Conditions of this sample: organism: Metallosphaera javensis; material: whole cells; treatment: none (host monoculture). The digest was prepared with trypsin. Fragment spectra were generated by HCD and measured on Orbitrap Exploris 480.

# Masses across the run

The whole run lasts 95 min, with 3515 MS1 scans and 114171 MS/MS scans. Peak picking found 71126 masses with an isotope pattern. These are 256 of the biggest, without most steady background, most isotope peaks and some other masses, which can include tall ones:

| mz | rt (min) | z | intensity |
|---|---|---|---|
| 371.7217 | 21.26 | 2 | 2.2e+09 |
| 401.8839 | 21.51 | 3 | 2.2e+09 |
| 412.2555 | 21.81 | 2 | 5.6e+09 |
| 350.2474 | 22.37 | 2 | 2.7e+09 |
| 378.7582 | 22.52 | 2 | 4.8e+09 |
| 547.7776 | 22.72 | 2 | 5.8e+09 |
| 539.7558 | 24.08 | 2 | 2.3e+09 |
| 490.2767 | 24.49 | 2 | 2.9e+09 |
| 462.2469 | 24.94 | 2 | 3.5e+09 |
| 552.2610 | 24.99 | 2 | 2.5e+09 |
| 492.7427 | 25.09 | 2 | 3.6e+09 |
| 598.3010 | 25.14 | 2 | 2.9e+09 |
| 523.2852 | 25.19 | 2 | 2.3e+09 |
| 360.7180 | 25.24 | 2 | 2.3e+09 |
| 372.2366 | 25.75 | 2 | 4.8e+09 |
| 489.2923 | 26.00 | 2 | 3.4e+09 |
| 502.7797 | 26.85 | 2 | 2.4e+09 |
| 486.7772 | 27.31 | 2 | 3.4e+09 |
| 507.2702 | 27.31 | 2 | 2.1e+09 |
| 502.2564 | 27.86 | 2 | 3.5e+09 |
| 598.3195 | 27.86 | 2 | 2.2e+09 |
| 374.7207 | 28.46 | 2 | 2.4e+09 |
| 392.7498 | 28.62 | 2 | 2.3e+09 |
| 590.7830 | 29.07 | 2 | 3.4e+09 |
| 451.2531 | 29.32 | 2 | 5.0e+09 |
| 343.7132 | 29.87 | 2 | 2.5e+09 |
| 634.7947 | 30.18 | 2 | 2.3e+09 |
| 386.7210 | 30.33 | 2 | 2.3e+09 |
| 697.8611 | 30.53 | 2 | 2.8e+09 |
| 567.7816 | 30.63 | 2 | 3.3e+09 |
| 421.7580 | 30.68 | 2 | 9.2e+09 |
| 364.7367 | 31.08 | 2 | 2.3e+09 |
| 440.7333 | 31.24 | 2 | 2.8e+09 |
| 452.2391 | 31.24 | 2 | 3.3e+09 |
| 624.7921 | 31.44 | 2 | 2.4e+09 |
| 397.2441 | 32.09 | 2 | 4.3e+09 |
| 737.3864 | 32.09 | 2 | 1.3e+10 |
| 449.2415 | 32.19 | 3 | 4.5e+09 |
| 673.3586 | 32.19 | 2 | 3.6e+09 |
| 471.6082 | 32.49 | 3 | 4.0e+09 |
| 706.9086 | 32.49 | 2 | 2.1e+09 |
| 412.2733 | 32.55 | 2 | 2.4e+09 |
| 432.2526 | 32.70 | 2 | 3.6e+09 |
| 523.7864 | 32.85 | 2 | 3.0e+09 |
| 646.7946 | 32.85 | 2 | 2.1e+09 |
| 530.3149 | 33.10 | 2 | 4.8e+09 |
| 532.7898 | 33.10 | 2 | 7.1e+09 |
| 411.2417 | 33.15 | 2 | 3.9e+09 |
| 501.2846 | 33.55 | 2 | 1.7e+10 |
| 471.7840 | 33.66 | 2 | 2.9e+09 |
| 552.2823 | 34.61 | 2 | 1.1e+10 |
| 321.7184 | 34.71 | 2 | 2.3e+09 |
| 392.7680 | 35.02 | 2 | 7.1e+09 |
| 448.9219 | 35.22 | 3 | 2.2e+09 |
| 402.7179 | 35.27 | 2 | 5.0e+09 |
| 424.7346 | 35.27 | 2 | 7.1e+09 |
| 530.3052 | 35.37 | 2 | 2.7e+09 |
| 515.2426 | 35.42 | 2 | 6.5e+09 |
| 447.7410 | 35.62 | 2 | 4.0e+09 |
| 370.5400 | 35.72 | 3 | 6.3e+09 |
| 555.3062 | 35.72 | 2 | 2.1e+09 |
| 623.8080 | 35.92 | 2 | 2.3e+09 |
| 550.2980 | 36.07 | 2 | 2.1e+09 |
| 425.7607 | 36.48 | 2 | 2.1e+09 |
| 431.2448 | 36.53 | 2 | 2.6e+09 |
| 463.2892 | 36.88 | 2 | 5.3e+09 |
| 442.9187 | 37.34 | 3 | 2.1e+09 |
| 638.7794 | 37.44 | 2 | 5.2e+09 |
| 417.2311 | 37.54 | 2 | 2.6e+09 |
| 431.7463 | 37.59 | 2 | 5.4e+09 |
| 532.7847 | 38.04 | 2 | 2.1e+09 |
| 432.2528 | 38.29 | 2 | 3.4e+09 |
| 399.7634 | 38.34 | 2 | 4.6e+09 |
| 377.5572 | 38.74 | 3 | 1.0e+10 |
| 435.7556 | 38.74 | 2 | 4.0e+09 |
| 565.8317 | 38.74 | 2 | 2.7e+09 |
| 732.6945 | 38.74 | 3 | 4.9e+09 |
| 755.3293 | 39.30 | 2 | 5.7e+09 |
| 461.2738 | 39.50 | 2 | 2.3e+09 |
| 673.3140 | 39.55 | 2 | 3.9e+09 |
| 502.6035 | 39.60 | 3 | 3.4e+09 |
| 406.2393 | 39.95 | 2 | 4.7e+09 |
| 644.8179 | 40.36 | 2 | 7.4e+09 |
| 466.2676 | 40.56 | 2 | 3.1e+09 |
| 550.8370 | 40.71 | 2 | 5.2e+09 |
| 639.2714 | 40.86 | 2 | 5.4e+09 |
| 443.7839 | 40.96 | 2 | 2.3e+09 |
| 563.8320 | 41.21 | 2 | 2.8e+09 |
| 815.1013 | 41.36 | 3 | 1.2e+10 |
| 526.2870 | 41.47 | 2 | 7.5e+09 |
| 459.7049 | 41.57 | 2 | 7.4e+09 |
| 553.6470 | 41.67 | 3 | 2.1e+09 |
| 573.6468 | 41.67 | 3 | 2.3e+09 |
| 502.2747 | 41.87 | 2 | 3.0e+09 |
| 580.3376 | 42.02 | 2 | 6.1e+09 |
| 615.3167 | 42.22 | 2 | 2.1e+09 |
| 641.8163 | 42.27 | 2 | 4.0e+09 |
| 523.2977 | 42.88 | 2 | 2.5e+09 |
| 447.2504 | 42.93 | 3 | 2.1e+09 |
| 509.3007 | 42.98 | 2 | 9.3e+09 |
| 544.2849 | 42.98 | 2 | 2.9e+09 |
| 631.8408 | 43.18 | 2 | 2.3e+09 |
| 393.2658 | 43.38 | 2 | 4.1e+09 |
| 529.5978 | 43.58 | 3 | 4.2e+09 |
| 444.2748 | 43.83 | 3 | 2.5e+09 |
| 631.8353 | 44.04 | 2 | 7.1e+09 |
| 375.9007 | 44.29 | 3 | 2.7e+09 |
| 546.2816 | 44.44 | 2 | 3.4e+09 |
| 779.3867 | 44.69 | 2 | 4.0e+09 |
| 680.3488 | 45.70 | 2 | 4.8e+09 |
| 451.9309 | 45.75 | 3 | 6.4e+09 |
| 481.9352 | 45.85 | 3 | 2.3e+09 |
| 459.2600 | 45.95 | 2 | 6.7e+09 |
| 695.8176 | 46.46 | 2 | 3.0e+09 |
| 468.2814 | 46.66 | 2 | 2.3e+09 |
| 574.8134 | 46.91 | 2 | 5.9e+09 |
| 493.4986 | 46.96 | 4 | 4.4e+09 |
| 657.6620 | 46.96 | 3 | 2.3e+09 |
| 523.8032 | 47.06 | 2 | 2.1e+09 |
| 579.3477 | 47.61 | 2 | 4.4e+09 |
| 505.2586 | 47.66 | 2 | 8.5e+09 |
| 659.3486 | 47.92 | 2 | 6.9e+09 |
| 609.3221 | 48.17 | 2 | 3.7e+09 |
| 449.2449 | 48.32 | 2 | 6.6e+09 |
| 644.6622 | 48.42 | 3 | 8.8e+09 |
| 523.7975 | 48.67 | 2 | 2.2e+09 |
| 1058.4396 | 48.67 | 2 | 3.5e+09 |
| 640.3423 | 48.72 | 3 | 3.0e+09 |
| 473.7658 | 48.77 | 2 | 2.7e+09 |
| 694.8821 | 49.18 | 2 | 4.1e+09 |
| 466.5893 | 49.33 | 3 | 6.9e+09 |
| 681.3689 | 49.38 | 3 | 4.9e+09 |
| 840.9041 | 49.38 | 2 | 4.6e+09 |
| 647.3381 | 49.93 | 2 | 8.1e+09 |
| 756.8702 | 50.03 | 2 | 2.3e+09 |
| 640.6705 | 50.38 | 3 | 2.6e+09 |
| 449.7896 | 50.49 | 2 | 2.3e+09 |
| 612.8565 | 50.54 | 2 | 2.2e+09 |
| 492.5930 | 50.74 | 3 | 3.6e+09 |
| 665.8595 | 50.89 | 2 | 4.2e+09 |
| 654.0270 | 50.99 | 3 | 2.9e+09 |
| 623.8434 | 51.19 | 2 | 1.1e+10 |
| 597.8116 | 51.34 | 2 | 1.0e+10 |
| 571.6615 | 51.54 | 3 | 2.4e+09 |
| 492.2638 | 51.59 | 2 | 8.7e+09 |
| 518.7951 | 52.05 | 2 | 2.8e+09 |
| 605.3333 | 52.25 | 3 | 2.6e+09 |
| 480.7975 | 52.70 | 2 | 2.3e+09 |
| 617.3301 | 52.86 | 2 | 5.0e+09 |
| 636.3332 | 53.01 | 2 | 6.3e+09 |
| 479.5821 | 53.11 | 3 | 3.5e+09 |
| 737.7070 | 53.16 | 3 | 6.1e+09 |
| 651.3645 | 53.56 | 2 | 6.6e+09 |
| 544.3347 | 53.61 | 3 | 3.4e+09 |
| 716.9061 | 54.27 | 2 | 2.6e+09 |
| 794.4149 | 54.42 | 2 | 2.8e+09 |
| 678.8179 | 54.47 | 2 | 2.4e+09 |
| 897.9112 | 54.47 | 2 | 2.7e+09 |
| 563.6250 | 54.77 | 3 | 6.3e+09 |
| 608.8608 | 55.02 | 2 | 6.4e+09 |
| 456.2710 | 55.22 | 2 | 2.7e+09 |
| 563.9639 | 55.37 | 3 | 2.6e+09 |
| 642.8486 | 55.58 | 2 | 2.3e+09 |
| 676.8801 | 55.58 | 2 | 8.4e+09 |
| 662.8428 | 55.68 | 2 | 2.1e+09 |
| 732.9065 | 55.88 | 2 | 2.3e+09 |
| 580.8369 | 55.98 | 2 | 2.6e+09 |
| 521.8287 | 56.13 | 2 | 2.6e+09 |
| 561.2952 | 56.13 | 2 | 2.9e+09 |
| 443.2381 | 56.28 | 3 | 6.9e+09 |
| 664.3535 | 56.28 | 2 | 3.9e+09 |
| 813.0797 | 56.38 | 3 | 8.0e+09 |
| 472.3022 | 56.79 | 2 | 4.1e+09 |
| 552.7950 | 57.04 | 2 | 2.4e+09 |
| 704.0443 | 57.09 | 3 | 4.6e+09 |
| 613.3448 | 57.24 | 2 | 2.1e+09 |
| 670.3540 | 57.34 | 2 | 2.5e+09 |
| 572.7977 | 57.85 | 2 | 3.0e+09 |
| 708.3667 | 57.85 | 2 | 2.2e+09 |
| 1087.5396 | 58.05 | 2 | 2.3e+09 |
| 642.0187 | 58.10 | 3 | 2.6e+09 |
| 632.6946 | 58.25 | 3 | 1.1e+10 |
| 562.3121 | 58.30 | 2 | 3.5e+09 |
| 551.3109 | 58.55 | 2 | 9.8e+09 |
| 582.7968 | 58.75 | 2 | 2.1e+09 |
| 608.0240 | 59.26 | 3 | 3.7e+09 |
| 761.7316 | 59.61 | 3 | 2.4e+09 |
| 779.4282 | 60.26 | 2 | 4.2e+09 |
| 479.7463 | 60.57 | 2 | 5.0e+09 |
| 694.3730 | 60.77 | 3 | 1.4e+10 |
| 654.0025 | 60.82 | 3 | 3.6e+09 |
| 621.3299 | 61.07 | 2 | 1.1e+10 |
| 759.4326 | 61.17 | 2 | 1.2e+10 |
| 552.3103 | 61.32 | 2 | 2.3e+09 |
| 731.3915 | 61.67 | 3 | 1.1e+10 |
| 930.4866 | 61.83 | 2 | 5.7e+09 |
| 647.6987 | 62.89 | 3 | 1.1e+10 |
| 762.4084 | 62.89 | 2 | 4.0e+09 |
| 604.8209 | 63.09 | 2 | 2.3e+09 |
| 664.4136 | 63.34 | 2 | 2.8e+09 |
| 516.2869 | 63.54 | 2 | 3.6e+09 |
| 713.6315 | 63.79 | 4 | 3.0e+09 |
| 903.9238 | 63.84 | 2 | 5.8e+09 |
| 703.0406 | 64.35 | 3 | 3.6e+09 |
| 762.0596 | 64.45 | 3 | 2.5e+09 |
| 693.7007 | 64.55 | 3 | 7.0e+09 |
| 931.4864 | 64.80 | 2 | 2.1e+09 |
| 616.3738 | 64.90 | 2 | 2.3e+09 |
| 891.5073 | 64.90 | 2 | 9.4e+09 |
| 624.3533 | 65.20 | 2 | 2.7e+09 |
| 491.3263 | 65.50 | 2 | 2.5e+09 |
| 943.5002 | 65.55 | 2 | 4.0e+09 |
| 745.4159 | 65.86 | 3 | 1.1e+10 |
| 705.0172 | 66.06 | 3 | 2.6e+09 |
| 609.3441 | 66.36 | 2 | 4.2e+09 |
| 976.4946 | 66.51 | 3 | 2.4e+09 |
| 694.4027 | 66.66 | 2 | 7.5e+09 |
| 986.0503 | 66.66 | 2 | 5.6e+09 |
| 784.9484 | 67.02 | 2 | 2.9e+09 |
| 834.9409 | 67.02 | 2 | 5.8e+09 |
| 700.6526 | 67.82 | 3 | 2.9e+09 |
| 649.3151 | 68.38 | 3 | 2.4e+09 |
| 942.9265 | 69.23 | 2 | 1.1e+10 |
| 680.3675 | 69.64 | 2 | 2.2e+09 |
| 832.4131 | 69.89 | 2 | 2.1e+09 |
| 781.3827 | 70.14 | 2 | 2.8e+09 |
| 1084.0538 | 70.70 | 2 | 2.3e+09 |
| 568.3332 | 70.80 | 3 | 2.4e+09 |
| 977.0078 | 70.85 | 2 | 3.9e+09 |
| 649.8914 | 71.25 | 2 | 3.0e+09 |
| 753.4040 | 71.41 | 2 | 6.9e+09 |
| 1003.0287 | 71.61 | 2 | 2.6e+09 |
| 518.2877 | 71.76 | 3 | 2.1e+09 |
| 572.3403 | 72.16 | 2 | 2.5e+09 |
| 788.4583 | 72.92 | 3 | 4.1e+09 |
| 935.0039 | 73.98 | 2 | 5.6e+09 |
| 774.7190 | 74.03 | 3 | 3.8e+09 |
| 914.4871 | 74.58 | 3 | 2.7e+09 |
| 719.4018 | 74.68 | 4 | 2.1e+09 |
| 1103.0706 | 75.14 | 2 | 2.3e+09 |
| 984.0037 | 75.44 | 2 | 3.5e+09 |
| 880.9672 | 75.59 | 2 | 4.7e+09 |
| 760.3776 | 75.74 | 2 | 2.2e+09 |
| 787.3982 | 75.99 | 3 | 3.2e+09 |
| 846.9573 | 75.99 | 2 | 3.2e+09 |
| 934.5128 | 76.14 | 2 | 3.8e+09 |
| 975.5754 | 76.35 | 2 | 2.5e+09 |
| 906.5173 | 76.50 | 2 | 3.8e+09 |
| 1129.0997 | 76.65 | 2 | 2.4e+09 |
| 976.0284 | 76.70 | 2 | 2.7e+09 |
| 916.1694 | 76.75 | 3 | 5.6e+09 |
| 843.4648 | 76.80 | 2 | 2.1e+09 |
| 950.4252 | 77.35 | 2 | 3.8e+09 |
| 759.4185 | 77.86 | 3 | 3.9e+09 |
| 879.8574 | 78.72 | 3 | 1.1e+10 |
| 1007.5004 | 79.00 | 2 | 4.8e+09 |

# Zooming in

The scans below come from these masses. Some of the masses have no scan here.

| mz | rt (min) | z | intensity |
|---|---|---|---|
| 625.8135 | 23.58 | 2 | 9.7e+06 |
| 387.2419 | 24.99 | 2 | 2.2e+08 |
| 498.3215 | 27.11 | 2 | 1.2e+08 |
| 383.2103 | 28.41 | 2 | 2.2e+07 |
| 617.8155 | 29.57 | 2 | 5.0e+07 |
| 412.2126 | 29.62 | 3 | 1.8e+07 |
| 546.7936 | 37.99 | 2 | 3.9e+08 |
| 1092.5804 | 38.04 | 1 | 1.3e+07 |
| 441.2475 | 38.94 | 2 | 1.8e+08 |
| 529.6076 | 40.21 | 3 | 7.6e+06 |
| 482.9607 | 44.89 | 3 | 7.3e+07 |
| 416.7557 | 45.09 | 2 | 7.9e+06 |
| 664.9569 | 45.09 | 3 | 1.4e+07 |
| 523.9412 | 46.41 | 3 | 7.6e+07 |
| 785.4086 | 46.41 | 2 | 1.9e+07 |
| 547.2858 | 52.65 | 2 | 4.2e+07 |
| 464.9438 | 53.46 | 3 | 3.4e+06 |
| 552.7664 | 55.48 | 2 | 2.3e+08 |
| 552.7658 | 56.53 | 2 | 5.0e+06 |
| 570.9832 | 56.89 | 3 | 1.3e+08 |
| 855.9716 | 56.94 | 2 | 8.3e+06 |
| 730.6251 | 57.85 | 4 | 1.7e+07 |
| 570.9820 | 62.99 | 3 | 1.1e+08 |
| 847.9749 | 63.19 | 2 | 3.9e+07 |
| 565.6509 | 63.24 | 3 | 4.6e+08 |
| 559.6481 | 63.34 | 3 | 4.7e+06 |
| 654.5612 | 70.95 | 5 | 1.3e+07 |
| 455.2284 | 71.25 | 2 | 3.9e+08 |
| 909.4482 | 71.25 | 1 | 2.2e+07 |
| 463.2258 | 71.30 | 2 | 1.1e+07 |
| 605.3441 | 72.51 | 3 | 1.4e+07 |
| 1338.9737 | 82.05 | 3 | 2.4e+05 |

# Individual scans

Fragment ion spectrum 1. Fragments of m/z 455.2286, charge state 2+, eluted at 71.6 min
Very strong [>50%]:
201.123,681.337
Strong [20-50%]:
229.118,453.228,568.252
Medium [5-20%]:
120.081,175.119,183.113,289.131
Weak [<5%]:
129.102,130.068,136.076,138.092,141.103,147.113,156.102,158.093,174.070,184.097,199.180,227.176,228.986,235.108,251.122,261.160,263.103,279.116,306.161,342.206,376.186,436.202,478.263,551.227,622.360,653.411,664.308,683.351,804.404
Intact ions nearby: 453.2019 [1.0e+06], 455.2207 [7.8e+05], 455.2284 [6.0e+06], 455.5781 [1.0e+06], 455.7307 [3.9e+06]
Interpretation: DLLDFMR
Reliability: 0.85
Other possibilities: nothing close
Peaks accounted for: 175.12 = y1 | 306.16 = y2 | 453.23 = y3 | 568.25 = y4 | 681.34 = y5 | 229.12 = b2 | 342.21 = b3 | 158.09 = y1-NH3 | 289.13 = y2-NH3 | 436.20 = y3-NH3 | 551.23 = y4-NH3 | 664.31 = y5-NH3 | 201.12 = a2 | 199.18 = internal LL-CO | 227.18 = internal LL | 235.11 = internal DF-CO | 251.12 = internal FM-CO | 263.10 = internal DF | 279.12 = internal FM | 376.19 = internal LDF | 120.08 = Imm-F

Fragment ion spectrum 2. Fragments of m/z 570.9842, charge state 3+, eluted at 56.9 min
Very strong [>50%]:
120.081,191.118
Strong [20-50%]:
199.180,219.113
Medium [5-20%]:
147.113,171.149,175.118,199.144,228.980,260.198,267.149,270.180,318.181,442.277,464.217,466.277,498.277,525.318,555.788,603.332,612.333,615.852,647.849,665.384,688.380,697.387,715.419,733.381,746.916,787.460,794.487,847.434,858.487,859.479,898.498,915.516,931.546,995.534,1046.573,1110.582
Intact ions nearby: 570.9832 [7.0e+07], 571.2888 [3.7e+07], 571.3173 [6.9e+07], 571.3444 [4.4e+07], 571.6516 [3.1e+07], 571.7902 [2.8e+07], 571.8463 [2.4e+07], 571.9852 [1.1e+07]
Interpretation: AFVVALDHGLVM(ox)GPLR
Reliability: 0.99
Other possibilities: nothing close
Peaks accounted for: 175.12 = y1 | 442.28 = y4 | 688.38 = y6 | 858.49 = y8 | 995.53 = y9 | 498.28 = y9²⁺ | 1110.58 = y10 | 555.79 = y10²⁺ | 612.33 = y11²⁺ | 647.85 = y12²⁺ | 697.39 = y13²⁺ | 746.92 = y14²⁺ | 219.11 = b2 | 318.18 = b3 | 794.49 = y8-CH4SO | 931.55 = y9-CH4SO | 466.28 = y9-CH4SO²⁺ | 1046.57 = y10-CH4SO | 603.33 = y11-H2O²⁺ | 615.85 = y12-CH4SO²⁺ | 665.38 = y13-CH4SO²⁺ | 191.12 = a2 | 171.15 = internal VV-CO | 199.14 = internal VV | 270.18 = internal VVA | 120.08 = Imm-F

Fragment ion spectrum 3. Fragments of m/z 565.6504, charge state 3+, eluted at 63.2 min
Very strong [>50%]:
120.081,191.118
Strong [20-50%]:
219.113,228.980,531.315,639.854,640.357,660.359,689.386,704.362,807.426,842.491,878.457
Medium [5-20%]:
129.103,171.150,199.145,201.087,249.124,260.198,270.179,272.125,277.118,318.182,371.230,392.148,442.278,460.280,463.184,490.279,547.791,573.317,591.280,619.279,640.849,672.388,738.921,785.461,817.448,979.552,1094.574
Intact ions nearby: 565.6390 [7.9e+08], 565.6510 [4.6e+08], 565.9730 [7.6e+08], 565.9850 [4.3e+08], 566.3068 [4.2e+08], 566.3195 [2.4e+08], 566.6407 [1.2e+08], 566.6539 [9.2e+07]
Relative to scan 2, the neutral mass is about 16.00 Da lighter. Shared peaks include scan 2's b2, b3 and y4. Shifted by that mass, divided by the ion's charge: scan 2's y6 to 672.39, y8 to 842.49, y9 to 979.55, y9²⁺ to 490.28, y10 to 1094.57.
Interpretation: AFVVALDHGLVMGPLR
Reliability: 0.99
Other possibilities: nothing close
Peaks accounted for: 442.28 = y4 | 573.32 = y5 | 672.39 = y6 | 785.46 = y7 | 842.49 = y8 | 979.55 = y9 | 490.28 = y9²⁺ | 1094.57 = y10 | 547.79 = y10²⁺ | 639.85 = y12²⁺ | 689.39 = y13²⁺ | 738.92 = y14²⁺ | 219.11 = b2 | 318.18 = b3 | 191.12 = a2 | 171.15 = internal VV-CO | 199.15 = internal VV | 270.18 = internal VVA | 120.08 = Imm-F | 640.36 = y12²⁺+i
Looks chimeric with: LKDFEAIAFEAAELK/3 at m/z 565.64, with 260.20 = y2 | 460.28 = y4 | 531.32 = y5 | 660.36 = y6 | 704.36 = b6 | 807.43 = y7 | 817.45 = b7 | 878.46 = y8

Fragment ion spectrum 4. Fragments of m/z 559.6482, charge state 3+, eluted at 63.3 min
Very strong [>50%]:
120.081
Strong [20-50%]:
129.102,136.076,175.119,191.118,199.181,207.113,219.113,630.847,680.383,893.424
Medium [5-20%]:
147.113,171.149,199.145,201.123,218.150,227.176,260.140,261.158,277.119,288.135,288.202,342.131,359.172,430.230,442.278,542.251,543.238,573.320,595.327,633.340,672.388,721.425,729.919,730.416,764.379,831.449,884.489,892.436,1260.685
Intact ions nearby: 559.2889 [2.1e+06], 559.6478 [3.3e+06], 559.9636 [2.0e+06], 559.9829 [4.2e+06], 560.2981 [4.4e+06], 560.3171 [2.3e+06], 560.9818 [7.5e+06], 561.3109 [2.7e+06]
Compared with scan 3, this peptide measures about 18.01 Da lighter. Recurring here: that scan's b2, y4, y5 and y6. Moved by the same mass, divided by the ion's charge: scan 3's y12²⁺ to 630.85, y13²⁺ to 680.38, y14²⁺ to 729.92.
Interpretation: AFVVALD(-h2o)HGLVMGPLR
Reliability: 0.85
Other possibilities: nothing close
Peaks accounted for: 175.12 = y1 | 288.20 = y2 | 442.28 = y4 | 573.32 = y5 | 672.39 = y6 | 595.33 = y11²⁺ | 1260.69 = y12 | 630.85 = y12²⁺ | 680.38 = y13²⁺ | 729.92 = y14²⁺ | 219.11 = b2 | 191.12 = a2 | 171.15 = internal VV-CO | 199.15 = internal VV | 120.08 = Imm-F

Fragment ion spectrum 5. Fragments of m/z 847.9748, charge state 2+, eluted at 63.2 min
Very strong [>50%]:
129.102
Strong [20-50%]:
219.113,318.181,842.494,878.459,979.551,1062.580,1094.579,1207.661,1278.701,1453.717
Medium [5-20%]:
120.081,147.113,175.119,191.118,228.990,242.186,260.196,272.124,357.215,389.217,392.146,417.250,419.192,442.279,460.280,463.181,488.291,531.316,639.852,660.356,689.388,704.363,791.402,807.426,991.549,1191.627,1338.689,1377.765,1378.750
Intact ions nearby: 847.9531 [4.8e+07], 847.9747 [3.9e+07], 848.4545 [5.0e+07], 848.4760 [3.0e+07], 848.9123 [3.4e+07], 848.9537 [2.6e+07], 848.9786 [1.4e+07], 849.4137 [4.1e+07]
The same neutral mass as scan 3, in a different charge state and at about the same time. Recurring here: that scan's b2, b3, y4, y8, y9, y10, y12²⁺ and y13²⁺.
Interpretation: AFVVALDHGLVMGPLR
Reliability: 0.99
Other possibilities: nothing close
Peaks accounted for: 175.12 = y1 | 442.28 = y4 | 842.49 = y8 | 979.55 = y9 | 1094.58 = y10 | 1207.66 = y11 | 1278.70 = y12 | 639.85 = y12²⁺ | 1377.77 = y13 | 689.39 = y13²⁺ | 219.11 = b2 | 318.18 = b3 | 417.25 = b4 | 488.29 = b5 | 191.12 = a2 | 120.08 = Imm-F
Looks chimeric with: LKDFEAIAFEAAELK/2 at m/z 847.95, with 147.11 = y1 | 242.19 = b2 | 260.20 = y2 | 357.22 = b3 | 460.28 = y4 | 531.32 = y5 | 660.36 = y6 | 704.36 = b6 | 807.43 = y7 | 878.46 = y8 | 991.55 = y9 | 1062.58 = y10 | 1191.63 = y11 | 1338.69 = y12 | 1453.72 = y13

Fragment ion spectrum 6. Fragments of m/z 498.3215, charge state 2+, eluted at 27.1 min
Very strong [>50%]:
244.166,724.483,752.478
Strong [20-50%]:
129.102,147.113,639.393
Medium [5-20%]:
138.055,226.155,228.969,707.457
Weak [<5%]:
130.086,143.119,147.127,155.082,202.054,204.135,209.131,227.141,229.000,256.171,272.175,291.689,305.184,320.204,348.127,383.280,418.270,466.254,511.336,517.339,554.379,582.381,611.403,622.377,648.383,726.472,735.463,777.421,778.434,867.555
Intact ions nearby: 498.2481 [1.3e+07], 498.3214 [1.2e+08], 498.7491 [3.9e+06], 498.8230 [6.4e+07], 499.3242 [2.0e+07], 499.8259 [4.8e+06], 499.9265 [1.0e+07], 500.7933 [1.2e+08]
Interpretation: RLLQAGIPK
Reliability: 0.99
Other possibilities: nothing close
Peaks accounted for: 147.11 = y1 | 244.17 = y2 | 383.28 = b3 | 511.34 = b4 | 256.17 = b4²⁺ | 291.69 = b5²⁺ | 639.39 = b6 | 320.20 = b6²⁺ | 752.48 = b7 | 129.10 = y1-H2O | 130.09 = y1-NH3 | 226.16 = y2-H2O | 227.14 = y2-NH3 | 611.40 = a6 | 724.48 = a7

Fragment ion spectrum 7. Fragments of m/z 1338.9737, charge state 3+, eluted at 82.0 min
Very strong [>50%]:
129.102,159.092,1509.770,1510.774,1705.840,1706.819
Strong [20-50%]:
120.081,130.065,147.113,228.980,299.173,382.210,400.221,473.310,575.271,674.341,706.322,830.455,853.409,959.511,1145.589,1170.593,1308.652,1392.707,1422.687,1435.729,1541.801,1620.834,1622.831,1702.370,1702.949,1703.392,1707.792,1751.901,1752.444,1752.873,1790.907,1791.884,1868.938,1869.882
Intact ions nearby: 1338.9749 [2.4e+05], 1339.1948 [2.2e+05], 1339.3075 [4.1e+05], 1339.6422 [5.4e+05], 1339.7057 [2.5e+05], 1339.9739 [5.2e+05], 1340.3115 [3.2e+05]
Interpretation: FKPDFYAQLVTDWAWFMYPWNYWEDEINLVK
Reliability: 0.90
Other possibilities: nothing close
Peaks accounted for: 147.11 = y1 | 473.31 = y4 | 830.46 = y7 | 959.51 = y8 | 1145.59 = y9 | 1308.65 = y10 | 1422.69 = y11 | 1705.84 = y13 | 853.41 = y13²⁺ | 1868.94 = b15 | 129.10 = y1-H2O | 120.08 = Imm-F | 159.09 = Imm-W

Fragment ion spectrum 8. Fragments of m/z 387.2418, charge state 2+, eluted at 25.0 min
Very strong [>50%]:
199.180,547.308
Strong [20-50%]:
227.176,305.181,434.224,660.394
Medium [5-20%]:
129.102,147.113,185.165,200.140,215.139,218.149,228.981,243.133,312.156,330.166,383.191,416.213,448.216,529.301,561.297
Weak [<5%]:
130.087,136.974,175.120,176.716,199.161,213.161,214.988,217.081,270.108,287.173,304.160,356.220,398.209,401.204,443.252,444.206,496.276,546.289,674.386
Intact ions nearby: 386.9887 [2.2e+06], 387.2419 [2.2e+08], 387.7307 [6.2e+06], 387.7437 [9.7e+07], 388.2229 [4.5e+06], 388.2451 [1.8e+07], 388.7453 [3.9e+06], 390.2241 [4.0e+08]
Interpretation: unassigned

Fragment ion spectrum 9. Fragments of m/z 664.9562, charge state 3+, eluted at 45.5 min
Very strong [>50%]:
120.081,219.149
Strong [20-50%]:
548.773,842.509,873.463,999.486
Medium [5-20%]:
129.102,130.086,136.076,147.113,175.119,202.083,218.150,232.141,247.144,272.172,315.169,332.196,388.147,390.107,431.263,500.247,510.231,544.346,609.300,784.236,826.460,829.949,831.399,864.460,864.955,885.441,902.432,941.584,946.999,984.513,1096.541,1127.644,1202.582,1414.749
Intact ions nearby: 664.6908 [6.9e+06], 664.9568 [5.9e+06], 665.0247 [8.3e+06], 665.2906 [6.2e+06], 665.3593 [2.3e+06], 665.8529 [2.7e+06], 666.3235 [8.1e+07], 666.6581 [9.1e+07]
Interpretation: C(cam)SFC(cam)GGDIPPATGMMHVR
Reliability: 0.90
Other possibilities: nothing close
Peaks accounted for: 175.12 = y1 | 831.40 = y7 | 902.43 = y8 | 999.49 = y9 | 500.25 = y9²⁺ | 1096.54 = y10 | 548.77 = y10²⁺ | 784.24 = b7 | 390.11 = internal C(cam)GGD | 120.08 = Imm-F

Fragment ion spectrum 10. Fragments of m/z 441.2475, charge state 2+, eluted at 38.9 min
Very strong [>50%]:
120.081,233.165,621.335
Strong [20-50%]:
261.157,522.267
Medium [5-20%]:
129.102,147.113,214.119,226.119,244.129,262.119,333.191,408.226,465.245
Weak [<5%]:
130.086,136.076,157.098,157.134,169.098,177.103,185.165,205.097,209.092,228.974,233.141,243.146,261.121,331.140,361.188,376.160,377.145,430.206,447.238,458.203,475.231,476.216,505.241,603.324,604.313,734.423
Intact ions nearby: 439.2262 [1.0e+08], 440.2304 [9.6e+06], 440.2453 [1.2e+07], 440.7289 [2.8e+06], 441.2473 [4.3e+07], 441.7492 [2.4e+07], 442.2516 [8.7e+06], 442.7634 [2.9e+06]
Interpretation: FIVGGFNK
Reliability: 0.99
Other possibilities: nothing close
Peaks accounted for: 147.11 = y1 | 408.23 = y3 | 465.25 = y4 | 522.27 = y5 | 734.42 = y7 | 261.16 = b2 | 621.34 = b6 | 129.10 = y1-H2O | 130.09 = y1-NH3 | 244.13 = y2-NH3 | 447.24 = y4-H2O | 505.24 = y5-NH3 | 604.31 = y6-NH3 | 243.15 = b2-H2O | 603.32 = b6-H2O | 233.17 = a2 | 157.10 = internal VG | 177.10 = internal GF-CO | 205.10 = internal GF | 214.12 = internal VGG | 262.12 = internal FN | 361.19 = internal VGGF | 376.16 = internal GGFN | 120.08 = Imm-F

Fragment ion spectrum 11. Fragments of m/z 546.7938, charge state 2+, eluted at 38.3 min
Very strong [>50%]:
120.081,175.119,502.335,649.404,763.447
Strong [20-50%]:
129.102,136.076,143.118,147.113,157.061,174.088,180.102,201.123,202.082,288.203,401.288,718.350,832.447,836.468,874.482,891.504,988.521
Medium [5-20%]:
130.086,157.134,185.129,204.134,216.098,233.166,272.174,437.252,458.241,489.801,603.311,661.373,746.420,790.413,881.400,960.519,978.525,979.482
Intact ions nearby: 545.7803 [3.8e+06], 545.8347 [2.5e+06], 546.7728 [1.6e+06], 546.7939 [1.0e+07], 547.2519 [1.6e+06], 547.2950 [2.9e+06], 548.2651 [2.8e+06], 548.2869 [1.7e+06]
Interpretation: NSQNFTLLR
Reliability: 0.99
Other possibilities: nothing close
Peaks accounted for: 175.12 = y1 | 288.20 = y2 | 401.29 = y3 | 502.34 = y4 | 649.40 = y5 | 763.45 = y6 | 891.50 = y7 | 202.08 = b2 | 746.42 = y6-NH3 | 874.48 = y7-NH3 | 437.25 = y7-H2O²⁺ | 960.52 = y8-H2O | 174.09 = a2 | 216.10 = internal SQ | 120.08 = Imm-F

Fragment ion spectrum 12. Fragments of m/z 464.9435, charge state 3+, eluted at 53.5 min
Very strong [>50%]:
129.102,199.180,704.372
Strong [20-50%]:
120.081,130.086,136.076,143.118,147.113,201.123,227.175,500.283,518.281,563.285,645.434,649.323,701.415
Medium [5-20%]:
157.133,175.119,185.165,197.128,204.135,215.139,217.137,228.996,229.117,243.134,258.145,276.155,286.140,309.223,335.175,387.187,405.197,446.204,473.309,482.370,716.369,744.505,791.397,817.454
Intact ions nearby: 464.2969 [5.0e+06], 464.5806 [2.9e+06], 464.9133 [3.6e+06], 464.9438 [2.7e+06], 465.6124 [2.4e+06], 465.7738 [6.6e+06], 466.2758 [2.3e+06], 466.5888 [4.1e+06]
Interpretation: LLK(me)LYVMLEEK
Reliability: 0.85
Other possibilities: nothing close
Peaks accounted for: 147.11 = y1 | 276.16 = y2 | 405.20 = y3 | 518.28 = y4 | 649.32 = y5 | 227.18 = b2 | 482.37 = b4 | 645.43 = b5 | 744.51 = b6 | 129.10 = y1-H2O | 130.09 = y1-NH3 | 258.15 = y2-H2O | 387.19 = y3-H2O | 199.18 = a2 | 215.14 = internal LE-CO | 243.13 = internal LE | 136.08 = Imm-Y

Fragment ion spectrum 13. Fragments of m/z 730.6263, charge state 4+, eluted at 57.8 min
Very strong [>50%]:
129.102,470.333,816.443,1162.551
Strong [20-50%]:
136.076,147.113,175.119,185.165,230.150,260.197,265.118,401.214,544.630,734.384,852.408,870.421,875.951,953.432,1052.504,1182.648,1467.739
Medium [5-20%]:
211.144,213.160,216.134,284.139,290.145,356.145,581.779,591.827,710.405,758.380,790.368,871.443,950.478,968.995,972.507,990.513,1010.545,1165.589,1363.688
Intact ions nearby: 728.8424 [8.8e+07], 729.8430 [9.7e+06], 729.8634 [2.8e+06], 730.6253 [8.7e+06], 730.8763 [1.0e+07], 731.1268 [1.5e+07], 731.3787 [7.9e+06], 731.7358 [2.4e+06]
Interpretation: EGISKPEEISSMPDVYRYPVGDPLIK
Reliability: 0.90
Other possibilities: nothing close
Peaks accounted for: 147.11 = y1 | 260.20 = y2 | 470.33 = y4 | 710.41 = y12²⁺ | 816.44 = y14²⁺ | 544.63 = y14³⁺ | 969.00 = y17²⁺ | 870.42 = b8 | 129.10 = y1-H2O | 852.41 = b8-H2O | 356.15 = internal PEE | 136.08 = Imm-Y

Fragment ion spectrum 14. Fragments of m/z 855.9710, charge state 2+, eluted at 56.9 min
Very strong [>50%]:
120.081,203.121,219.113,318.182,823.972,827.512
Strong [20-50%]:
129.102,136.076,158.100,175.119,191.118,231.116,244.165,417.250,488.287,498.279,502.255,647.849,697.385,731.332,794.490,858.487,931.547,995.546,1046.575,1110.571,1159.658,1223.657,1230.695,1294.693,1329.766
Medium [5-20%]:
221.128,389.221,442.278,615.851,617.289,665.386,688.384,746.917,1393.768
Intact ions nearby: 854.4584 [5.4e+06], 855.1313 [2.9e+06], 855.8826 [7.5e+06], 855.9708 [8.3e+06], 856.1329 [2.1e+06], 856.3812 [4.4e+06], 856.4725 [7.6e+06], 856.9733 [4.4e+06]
The same neutral mass as scan 2, in a different charge state and at about the same time. Shared peaks include that scan's y6, y8, y9, y9²⁺, y10, y12²⁺, y13²⁺ and y14²⁺.
Interpretation: AFVVALDHGLVM(ox)GPLR
Reliability: 0.99
Other possibilities: nothing close
Peaks accounted for: 175.12 = y1 | 442.28 = y4 | 688.38 = y6 | 858.49 = y8 | 995.55 = y9 | 498.28 = y9²⁺ | 1110.57 = y10 | 1223.66 = y11 | 1294.69 = y12 | 647.85 = y12²⁺ | 1393.77 = y13 | 697.39 = y13²⁺ | 746.92 = y14²⁺ | 219.11 = b2 | 318.18 = b3 | 417.25 = b4 | 488.29 = b5 | 794.49 = y8-CH4SO | 931.55 = y9-CH4SO | 1046.58 = y10-CH4SO | 1159.66 = y11-CH4SO | 1230.70 = y12-CH4SO | 615.85 = y12-CH4SO²⁺ | 1329.77 = y13-CH4SO | 665.39 = y13-CH4SO²⁺ | 191.12 = a2 | 823.97 = precursor-CH4SO²⁺ | 120.08 = Imm-F

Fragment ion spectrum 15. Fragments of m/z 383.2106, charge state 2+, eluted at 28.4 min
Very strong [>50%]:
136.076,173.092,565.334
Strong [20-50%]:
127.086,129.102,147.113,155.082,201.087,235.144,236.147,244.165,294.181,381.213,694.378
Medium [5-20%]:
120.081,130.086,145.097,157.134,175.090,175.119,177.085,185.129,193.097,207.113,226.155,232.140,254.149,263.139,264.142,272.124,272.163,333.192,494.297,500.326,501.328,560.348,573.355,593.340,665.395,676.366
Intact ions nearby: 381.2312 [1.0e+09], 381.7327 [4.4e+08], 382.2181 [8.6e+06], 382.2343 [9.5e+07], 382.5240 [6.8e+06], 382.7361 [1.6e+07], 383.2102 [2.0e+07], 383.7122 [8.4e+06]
Interpretation: AEALSFK
Reliability: 0.99
Other possibilities: nothing close
Peaks accounted for: 147.11 = y1 | 294.18 = y2 | 381.21 = y3 | 494.30 = y4 | 565.33 = y5 | 694.38 = y6 | 201.09 = b2 | 272.12 = b3 | 129.10 = y1-H2O | 130.09 = y1-NH3 | 676.37 = y6-H2O | 173.09 = a2 | 157.13 = internal AL-CO | 185.13 = internal AL | 120.08 = Imm-F

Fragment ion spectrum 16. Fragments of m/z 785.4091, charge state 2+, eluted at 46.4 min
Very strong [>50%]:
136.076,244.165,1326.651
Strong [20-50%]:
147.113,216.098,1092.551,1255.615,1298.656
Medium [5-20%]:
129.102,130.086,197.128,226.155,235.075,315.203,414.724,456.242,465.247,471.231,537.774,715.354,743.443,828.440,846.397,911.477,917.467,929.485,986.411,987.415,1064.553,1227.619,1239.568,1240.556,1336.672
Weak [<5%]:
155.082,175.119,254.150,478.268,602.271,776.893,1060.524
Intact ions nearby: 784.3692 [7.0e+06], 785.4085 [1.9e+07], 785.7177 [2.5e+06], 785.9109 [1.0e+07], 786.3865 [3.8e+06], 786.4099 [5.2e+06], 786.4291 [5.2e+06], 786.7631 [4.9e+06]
Interpretation: RAGADMILTYYAPK
Reliability: 0.99
Other possibilities: nothing close
Peaks accounted for: 147.11 = y1 | 244.17 = y2 | 315.20 = y3 | 478.27 = y4 | 471.23 = b5 | 602.27 = b6 | 715.35 = b7 | 828.44 = b8 | 414.72 = b8²⁺ | 929.49 = b9 | 465.25 = b9²⁺ | 1092.55 = b10 | 1255.62 = b11 | 1326.65 = b12 | 129.10 = y1-H2O | 130.09 = y1-NH3 | 226.16 = y2-H2O | 911.48 = b9-H2O | 456.24 = b9-H2O²⁺ | 537.77 = b10-H2O²⁺ | 1064.55 = a10 | 1227.62 = a11 | 1298.66 = a12 | 776.89 = precursor-NH3²⁺ | 136.08 = Imm-Y

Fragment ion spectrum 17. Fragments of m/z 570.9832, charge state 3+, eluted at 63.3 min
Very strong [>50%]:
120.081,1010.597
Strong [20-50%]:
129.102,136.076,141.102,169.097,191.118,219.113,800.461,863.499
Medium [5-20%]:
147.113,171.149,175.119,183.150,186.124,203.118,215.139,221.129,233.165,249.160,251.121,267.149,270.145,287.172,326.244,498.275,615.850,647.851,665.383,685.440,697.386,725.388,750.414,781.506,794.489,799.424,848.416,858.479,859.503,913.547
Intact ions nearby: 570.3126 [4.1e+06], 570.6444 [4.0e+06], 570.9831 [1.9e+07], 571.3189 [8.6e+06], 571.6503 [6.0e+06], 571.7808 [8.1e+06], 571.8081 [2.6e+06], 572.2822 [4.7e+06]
Same neutral mass as scan 14, at another charge, but 6 min later. Shared peaks include that scan's b2, y1, y8, y9²⁺, y12²⁺ and y13²⁺.
Interpretation: AFVVALDHGLVM(ox)GPLR
Reliability: 0.90
Other possibilities: nothing close
Peaks accounted for: 175.12 = y1 | 858.48 = y8 | 498.28 = y9²⁺ | 647.85 = y12²⁺ | 697.39 = y13²⁺ | 219.11 = b2 | 794.49 = y8-CH4SO | 615.85 = y12-CH4SO²⁺ | 665.38 = y13-CH4SO²⁺ | 191.12 = a2 | 120.08 = Imm-F

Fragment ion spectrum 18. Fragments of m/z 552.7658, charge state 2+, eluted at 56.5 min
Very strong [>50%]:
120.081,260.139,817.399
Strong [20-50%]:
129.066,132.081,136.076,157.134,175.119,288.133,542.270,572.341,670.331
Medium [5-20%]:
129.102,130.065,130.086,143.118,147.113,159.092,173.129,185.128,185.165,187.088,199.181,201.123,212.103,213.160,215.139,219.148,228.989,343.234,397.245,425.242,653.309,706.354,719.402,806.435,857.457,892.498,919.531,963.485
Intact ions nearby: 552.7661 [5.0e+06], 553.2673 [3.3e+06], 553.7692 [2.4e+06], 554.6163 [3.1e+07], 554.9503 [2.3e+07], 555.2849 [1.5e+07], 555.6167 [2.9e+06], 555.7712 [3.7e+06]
Interpretation: TWFQGYFR
Reliability: 0.99
Other possibilities: nothing close
Peaks accounted for: 175.12 = y1 | 542.27 = y4 | 670.33 = y5 | 817.40 = y6 | 288.13 = b2 | 653.31 = y5-NH3 | 260.14 = a2 | 120.08 = Imm-F | 136.08 = Imm-Y | 159.09 = Imm-W

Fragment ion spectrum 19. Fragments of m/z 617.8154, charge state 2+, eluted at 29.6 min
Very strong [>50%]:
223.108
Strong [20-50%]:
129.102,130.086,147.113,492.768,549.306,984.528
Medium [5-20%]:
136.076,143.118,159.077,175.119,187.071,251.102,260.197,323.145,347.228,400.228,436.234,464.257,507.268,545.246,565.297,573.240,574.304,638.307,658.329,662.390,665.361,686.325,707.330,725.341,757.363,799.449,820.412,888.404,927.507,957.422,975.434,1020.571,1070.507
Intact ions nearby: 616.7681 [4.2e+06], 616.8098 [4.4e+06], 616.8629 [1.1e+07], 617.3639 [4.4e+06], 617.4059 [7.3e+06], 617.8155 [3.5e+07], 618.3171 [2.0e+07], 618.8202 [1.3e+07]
Interpretation: SYGGAHIAMSIK
Reliability: 0.99
Other possibilities: nothing close
Peaks accounted for: 147.11 = y1 | 260.20 = y2 | 347.23 = y3 | 549.31 = y5 | 662.39 = y6 | 799.45 = y7 | 400.23 = y7²⁺ | 927.51 = y9 | 464.26 = y9²⁺ | 984.53 = y10 | 492.77 = y10²⁺ | 574.30 = y11²⁺ | 251.10 = b2 | 573.24 = b6 | 686.33 = b7 | 757.36 = b8 | 888.40 = b9 | 975.43 = b10 | 129.10 = y1-H2O | 130.09 = y1-NH3 | 565.30 = y11-H2O²⁺ | 957.42 = b10-H2O | 1070.51 = b11-H2O | 223.11 = a2 | 545.25 = a6 | 658.33 = a7 | 323.15 = internal GGAH | 136.08 = Imm-Y

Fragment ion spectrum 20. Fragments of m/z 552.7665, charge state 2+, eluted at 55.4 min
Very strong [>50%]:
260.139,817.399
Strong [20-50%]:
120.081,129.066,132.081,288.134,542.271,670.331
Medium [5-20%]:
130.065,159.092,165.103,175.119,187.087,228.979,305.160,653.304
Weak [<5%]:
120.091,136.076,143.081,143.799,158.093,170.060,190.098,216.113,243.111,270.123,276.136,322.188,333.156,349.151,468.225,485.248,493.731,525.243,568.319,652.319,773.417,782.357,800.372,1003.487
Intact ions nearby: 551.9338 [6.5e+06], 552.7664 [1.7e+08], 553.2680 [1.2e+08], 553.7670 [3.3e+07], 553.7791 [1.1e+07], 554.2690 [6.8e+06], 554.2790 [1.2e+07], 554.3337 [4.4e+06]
The same precursor as scan 18. Recurring here: that scan's b2, y1, y4, y5 and y6.
Interpretation: TWFQGYFR
Reliability: 0.99
Other possibilities: nothing close
Peaks accounted for: 175.12 = y1 | 322.19 = y2 | 485.25 = y3 | 542.27 = y4 | 670.33 = y5 | 817.40 = y6 | 1003.49 = y7 | 288.13 = b2 | 158.09 = y1-NH3 | 305.16 = y2-NH3 | 468.23 = y3-NH3 | 525.24 = y4-NH3 | 653.30 = y5-NH3 | 800.37 = y6-NH3 | 493.73 = y7-NH3²⁺ | 270.12 = b2-H2O | 260.14 = a2 | 276.14 = internal FQ | 333.16 = internal FQG | 349.15 = internal QGY | 120.08 = Imm-F | 136.08 = Imm-Y | 159.09 = Imm-W

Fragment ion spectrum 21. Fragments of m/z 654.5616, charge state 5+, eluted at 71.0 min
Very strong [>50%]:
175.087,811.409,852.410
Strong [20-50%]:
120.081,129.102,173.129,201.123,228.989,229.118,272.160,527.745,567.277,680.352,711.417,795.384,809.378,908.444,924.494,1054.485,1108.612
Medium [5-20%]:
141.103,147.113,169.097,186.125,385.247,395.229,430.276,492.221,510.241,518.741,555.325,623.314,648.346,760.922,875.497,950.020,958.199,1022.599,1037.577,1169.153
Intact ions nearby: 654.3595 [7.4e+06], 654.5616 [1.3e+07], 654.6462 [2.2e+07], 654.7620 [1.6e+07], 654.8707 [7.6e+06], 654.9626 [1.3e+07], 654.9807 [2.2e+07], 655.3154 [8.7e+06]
Interpretation: IDPATFTGKPIDLGGLAVREFSTGLGVVHTAK as its M+1 isotope
Reliability: 0.60
Other possibilities: nothing close
Peaks accounted for: 147.11 = y1 | 555.33 = y5 | 711.42 = y7 | 950.02 = y19²⁺ | 1169.15 = y23²⁺ | 229.12 = b2 | 129.10 = y1-H2O | 201.12 = a2 | 120.08 = Imm-F

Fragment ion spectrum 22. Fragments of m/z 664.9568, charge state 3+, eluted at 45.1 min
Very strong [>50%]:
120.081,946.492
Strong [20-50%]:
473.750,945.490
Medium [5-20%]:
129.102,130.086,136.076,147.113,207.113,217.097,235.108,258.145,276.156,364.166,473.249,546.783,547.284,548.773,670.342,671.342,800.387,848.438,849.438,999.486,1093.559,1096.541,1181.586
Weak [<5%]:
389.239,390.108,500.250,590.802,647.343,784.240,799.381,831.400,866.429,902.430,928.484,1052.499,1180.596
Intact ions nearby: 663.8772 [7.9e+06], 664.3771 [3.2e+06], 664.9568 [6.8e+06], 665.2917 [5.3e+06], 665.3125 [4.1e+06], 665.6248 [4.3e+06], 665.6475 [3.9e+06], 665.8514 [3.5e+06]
Same precursor as scan 9 and at about the same time. The peaks in common include scan 9's b7, y7, y8, y9, y9²⁺, y10 and y10²⁺.
Interpretation: C(cam)SFC(cam)GGDIPPATGMMHVR
Reliability: 0.90
Other possibilities: nothing close
Peaks accounted for: 831.40 = y7 | 902.43 = y8 | 999.49 = y9 | 500.25 = y9²⁺ | 1096.54 = y10 | 548.77 = y10²⁺ | 784.24 = b7 | 390.11 = internal C(cam)GGD | 120.08 = Imm-F

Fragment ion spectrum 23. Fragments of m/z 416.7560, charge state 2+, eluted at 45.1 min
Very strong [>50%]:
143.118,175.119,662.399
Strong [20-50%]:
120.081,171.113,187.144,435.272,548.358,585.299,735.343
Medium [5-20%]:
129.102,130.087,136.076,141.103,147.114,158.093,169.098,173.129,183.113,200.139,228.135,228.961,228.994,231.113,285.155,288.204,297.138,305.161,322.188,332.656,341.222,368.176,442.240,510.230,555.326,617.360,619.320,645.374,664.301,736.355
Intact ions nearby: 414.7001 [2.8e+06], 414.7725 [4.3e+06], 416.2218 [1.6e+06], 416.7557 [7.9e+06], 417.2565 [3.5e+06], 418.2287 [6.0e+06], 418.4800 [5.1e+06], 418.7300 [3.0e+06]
Interpretation: AVNLLFR
Reliability: 0.90
Other possibilities: nothing close
Peaks accounted for: 175.12 = y1 | 322.19 = y2 | 435.27 = y3 | 548.36 = y4 | 662.40 = y5 | 171.11 = b2 | 285.16 = b3 | 158.09 = y1-NH3 | 305.16 = y2-NH3 | 645.37 = y5-NH3 | 143.12 = a2 | 200.14 = internal NL-CO | 228.14 = internal NL | 120.08 = Imm-F

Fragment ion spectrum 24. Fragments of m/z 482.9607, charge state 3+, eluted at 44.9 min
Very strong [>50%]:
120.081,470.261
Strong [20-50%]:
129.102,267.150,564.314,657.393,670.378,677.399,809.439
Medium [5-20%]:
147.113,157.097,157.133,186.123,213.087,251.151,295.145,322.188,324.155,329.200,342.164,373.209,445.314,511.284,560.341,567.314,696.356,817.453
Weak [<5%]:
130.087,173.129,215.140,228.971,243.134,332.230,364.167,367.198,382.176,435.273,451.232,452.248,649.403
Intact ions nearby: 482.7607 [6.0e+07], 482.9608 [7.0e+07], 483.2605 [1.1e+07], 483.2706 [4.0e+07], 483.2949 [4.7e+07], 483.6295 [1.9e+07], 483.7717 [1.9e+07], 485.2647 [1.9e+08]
Interpretation: LHALELLPDIGKK
Reliability: 0.99
Other possibilities: nothing close
Peaks accounted for: 147.11 = y1 | 332.23 = y3 | 445.31 = y4 | 560.34 = y5 | 657.39 = y6 | 329.20 = y6²⁺ | 251.15 = b2 | 322.19 = b3 | 435.27 = b4 | 564.31 = b5 | 677.40 = b6 | 129.10 = y1-H2O | 130.09 = y1-NH3 | 649.40 = a6 | 451.23 = internal HALE
Looks chimeric with: FFSLPPEK/2 at m/z 482.76, with 295.15 = b2 | 373.21 = y3 | 382.18 = b3 | 470.26 = y4 | 670.38 = y6 | 817.45 = y7

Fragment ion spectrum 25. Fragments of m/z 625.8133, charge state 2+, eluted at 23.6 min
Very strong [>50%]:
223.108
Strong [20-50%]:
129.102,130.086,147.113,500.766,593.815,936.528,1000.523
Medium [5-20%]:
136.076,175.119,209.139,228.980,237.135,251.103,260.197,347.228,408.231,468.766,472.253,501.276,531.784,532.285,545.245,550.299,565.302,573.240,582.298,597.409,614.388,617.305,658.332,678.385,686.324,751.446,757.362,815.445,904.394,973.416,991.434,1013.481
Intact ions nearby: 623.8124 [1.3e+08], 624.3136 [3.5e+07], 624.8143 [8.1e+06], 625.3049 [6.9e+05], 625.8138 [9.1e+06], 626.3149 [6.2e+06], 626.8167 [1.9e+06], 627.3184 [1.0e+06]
Against scan 19, this peptide measures about 16.00 Da heavier. Shared peaks include that scan's b2, b6, b7, b8, y1, y2 and y3. Moved by the same mass: that scan's b9 to 904.39, b10 to 991.43, y5 to 565.30, y6 to 678.39, y7 to 815.45.
Interpretation: SYGGAHIAM(ox)SIK
Reliability: 0.99
Other possibilities: nothing close
Peaks accounted for: 147.11 = y1 | 260.20 = y2 | 347.23 = y3 | 565.30 = y5 | 678.39 = y6 | 815.45 = y7 | 472.25 = y9²⁺ | 1000.52 = y10 | 500.77 = y10²⁺ | 582.30 = y11²⁺ | 251.10 = b2 | 573.24 = b6 | 686.32 = b7 | 757.36 = b8 | 904.39 = b9 | 991.43 = b10 | 129.10 = y1-H2O | 130.09 = y1-NH3 | 614.39 = y6-CH4SO | 751.45 = y7-CH4SO | 936.53 = y10-CH4SO | 468.77 = y10-CH4SO²⁺ | 550.30 = y11-CH4SO²⁺ | 973.42 = b10-H2O | 223.11 = a2 | 545.25 = a6 | 658.33 = a7 | 593.82 = precursor-CH4SO²⁺ | 617.31 = precursor-NH3²⁺ | 136.08 = Imm-Y

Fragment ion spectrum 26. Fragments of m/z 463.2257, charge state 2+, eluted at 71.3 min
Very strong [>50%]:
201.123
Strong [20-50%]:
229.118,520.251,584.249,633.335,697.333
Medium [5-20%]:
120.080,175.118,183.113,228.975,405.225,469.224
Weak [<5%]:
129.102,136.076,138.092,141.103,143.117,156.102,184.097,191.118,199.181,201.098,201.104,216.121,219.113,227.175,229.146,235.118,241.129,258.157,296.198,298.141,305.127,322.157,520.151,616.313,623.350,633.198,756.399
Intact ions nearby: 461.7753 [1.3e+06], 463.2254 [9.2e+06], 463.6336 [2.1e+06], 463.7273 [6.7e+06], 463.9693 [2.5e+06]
Relative to scan 1, this peptide measures about 15.99 Da heavier. The peaks in common include scan 1's b2 and y1. Moved by the same mass: that scan's y2 to 322.16, y3 to 469.22, y4 to 584.25, y5 to 697.33.
Interpretation: DLLDFM(ox)R
Reliability: 0.90
Other possibilities: nothing close
Peaks accounted for: 175.12 = y1 | 322.16 = y2 | 469.22 = y3 | 584.25 = y4 | 697.33 = y5 | 229.12 = b2 | 258.16 = y2-CH4SO | 305.13 = y2-NH3 | 405.23 = y3-CH4SO | 520.25 = y4-CH4SO | 633.34 = y5-CH4SO | 201.12 = a2 | 199.18 = internal LL-CO | 227.18 = internal LL | 120.08 = Imm-F

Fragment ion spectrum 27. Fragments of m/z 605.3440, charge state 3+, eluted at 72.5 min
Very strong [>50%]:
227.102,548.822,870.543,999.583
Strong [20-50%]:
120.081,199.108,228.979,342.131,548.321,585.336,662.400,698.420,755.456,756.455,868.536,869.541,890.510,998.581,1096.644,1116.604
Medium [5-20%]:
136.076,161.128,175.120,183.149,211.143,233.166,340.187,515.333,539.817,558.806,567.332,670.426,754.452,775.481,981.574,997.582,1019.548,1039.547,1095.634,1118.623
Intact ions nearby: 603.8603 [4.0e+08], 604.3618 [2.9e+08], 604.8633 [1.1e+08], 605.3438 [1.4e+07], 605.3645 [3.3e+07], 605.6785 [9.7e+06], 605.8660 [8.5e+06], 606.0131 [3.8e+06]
Interpretation: KGLASQIPEDLFNLIR
Reliability: 0.99
Other possibilities: nothing close
Peaks accounted for: 175.12 = y1 | 515.33 = y4 | 662.40 = y5 | 775.48 = y6 | 890.51 = y7 | 1019.55 = y8 | 1116.60 = y9 | 558.81 = y9²⁺ | 585.34 = b6 | 698.42 = b7 | 1039.55 = b10 | 670.43 = a7 | 340.19 = internal IPE | 342.13 = internal PED | 120.08 = Imm-F

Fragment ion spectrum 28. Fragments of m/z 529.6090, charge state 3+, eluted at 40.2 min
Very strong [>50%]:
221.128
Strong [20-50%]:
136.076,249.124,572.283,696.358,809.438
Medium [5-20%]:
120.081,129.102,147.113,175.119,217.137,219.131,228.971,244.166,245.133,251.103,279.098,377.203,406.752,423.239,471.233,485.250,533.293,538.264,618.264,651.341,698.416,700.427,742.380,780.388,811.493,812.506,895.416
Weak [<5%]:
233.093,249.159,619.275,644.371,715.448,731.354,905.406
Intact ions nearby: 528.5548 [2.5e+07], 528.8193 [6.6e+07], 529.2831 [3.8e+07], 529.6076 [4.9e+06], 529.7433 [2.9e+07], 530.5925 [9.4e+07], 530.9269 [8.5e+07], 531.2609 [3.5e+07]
Interpretation: RAGADM(ox)ILTYYAPK as its M+1 isotope
Reliability: 0.70
Other possibilities: nothing close
Peaks accounted for: 147.11 = y1 | 244.17 = y2 | 742.38 = y6 | 471.23 = b5 | 618.26 = b6 | 731.35 = b7 | 129.10 = y1-H2O | 136.08 = Imm-Y

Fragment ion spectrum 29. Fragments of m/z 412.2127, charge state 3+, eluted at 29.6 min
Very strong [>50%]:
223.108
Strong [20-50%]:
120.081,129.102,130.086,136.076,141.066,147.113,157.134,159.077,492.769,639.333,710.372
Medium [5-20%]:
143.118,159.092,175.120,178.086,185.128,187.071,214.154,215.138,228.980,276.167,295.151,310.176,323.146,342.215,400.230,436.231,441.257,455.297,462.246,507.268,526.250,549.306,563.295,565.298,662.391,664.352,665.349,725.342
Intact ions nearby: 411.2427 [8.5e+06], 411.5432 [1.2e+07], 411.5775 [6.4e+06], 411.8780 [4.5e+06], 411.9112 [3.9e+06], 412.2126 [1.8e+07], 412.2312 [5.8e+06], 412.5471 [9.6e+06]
Same neutral mass as scan 19, in a different charge state and at about the same time. Recurring here: that scan's y1, y5, y6, y7²⁺ and y10²⁺.
Interpretation: SYGGAHIAMSIK
Reliability: 0.90
Other possibilities: nothing close
Peaks accounted for: 147.11 = y1 | 549.31 = y5 | 662.39 = y6 | 400.23 = y7²⁺ | 492.77 = y10²⁺ | 129.10 = y1-H2O | 130.09 = y1-NH3 | 565.30 = y11-H2O²⁺ | 223.11 = a2 | 323.15 = internal GGAH | 136.08 = Imm-Y

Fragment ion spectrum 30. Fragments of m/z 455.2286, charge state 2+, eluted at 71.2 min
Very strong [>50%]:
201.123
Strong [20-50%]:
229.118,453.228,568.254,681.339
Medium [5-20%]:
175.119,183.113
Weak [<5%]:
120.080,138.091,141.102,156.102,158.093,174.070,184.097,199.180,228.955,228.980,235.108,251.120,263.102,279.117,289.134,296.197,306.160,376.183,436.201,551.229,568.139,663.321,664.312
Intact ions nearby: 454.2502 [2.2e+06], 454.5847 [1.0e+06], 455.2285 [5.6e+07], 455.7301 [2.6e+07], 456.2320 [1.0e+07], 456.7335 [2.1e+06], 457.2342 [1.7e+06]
The same precursor as scan 1 and at about the same time. Recurring here: scan 1's b2, y1, y2, y3, y4 and y5.
Interpretation: DLLDFMR
Reliability: 0.90
Other possibilities: nothing close
Peaks accounted for: 175.12 = y1 | 306.16 = y2 | 453.23 = y3 | 568.25 = y4 | 681.34 = y5 | 229.12 = b2 | 158.09 = y1-NH3 | 289.13 = y2-NH3 | 436.20 = y3-NH3 | 551.23 = y4-NH3 | 663.32 = y5-H2O | 664.31 = y5-NH3 | 201.12 = a2 | 235.11 = internal DF-CO | 251.12 = internal FM-CO | 263.10 = internal DF | 279.12 = internal FM | 120.08 = Imm-F

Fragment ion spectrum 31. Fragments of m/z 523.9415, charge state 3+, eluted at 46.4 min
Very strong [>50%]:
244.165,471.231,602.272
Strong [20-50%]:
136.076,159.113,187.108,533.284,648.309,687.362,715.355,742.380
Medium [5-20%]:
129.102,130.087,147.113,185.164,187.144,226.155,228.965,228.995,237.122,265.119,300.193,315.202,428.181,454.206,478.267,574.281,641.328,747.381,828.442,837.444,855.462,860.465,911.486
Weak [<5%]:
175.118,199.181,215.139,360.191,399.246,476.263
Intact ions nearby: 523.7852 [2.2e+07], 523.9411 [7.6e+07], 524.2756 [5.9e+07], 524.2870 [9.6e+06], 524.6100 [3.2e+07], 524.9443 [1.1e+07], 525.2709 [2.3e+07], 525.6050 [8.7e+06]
Same neutral mass as scan 16, at another charge and at about the same time. The peaks in common include scan 16's b5, b6, b7, b8, y1, y2, y3 and y4.
Interpretation: RAGADMILTYYAPK
Reliability: 0.99
Other possibilities: nothing close
Peaks accounted for: 147.11 = y1 | 244.17 = y2 | 315.20 = y3 | 478.27 = y4 | 641.33 = y5 | 742.38 = y6 | 855.46 = y7 | 471.23 = b5 | 602.27 = b6 | 715.36 = b7 | 828.44 = b8 | 129.10 = y1-H2O | 130.09 = y1-NH3 | 226.16 = y2-H2O | 837.44 = y7-H2O | 476.26 = y8-NH3²⁺ | 454.21 = b5-NH3 | 911.49 = b9-H2O | 574.28 = a6 | 687.36 = a7 | 187.14 = internal LT-CO | 215.14 = internal LT | 237.12 = internal TY-CO | 265.12 = internal TY | 428.18 = internal TYY | 136.08 = Imm-Y

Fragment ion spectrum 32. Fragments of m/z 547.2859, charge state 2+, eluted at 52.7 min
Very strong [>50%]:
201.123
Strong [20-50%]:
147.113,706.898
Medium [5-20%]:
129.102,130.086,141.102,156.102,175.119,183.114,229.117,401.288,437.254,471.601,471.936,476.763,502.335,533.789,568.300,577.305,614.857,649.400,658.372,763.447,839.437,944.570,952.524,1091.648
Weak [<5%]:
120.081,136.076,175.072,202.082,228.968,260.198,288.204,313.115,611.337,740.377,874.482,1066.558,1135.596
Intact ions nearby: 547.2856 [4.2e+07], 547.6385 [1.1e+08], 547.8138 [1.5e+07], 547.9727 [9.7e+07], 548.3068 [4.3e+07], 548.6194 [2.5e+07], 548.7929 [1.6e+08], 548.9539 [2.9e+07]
Against scan 11, the neutral mass is about 0.98 Da heavier. Shared peaks include scan 11's b2, y1, y2, y3, y4, y5 and y6.
Interpretation: NSQ(deam)NFTLLR
Reliability: 0.75
Other possibilities: N(deam)SQNFTLLR (0.20)
Peaks accounted for under the best match: 175.12 = y1 | 288.20 = y2 | 401.29 = y3 | 502.34 = y4 | 649.40 = y5 | 763.45 = y6 | 202.08 = b2 | 874.48 = y7-H2O | 313.12 = b3-H2O | 120.08 = Imm-F

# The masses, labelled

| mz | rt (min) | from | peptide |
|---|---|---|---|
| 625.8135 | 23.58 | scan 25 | SYGGAHIAM(ox)SIK |
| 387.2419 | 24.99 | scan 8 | unknown |
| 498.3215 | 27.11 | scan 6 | RLLQAGIPK |
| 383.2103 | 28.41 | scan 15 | AEALSFK |
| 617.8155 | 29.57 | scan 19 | SYGGAHIAMSIK |
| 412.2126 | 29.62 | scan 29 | SYGGAHIAMSIK |
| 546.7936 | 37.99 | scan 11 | NSQNFTLLR |
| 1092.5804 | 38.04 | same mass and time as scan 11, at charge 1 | NSQNFTLLR |
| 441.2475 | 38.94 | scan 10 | FIVGGFNK |
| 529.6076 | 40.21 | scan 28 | RAGADM(ox)ILTYYAPK as its M+1 isotope (uncertain) |
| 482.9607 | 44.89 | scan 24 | LHALELLPDIGKK |
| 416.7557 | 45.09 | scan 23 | AVNLLFR |
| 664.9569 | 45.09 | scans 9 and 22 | C(cam)SFC(cam)GGDIPPATGMMHVR |
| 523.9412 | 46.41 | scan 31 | RAGADMILTYYAPK |
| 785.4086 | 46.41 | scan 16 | RAGADMILTYYAPK |
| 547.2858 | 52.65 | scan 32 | NSQ(deam)NFTLLR (site uncertain) |
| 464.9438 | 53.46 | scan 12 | LLK(me)LYVMLEEK |
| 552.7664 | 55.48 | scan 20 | TWFQGYFR |
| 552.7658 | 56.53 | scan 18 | TWFQGYFR |
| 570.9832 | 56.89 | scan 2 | AFVVALDHGLVM(ox)GPLR |
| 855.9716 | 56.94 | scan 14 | AFVVALDHGLVM(ox)GPLR |
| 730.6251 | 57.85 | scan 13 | EGISKPEEISSMPDVYRYPVGDPLIK |
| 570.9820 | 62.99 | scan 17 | AFVVALDHGLVM(ox)GPLR |
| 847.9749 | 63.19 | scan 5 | AFVVALDHGLVMGPLR |
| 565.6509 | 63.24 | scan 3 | AFVVALDHGLVMGPLR |
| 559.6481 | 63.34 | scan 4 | AFVVALD(-h2o)HGLVMGPLR |
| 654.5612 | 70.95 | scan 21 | IDPATFTGKPIDLGGLAVREFSTGLGVVHTAK as its M+1 isotope (uncertain) |
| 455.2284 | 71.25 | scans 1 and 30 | DLLDFMR |
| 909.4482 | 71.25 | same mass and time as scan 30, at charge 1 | DLLDFMR |
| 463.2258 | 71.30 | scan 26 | DLLDFM(ox)R |
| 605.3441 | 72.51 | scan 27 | KGLASQIPEDLFNLIR |
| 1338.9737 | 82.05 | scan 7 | FKPDFYAQLVTDWAWFMYPWNYWEDEINLVK |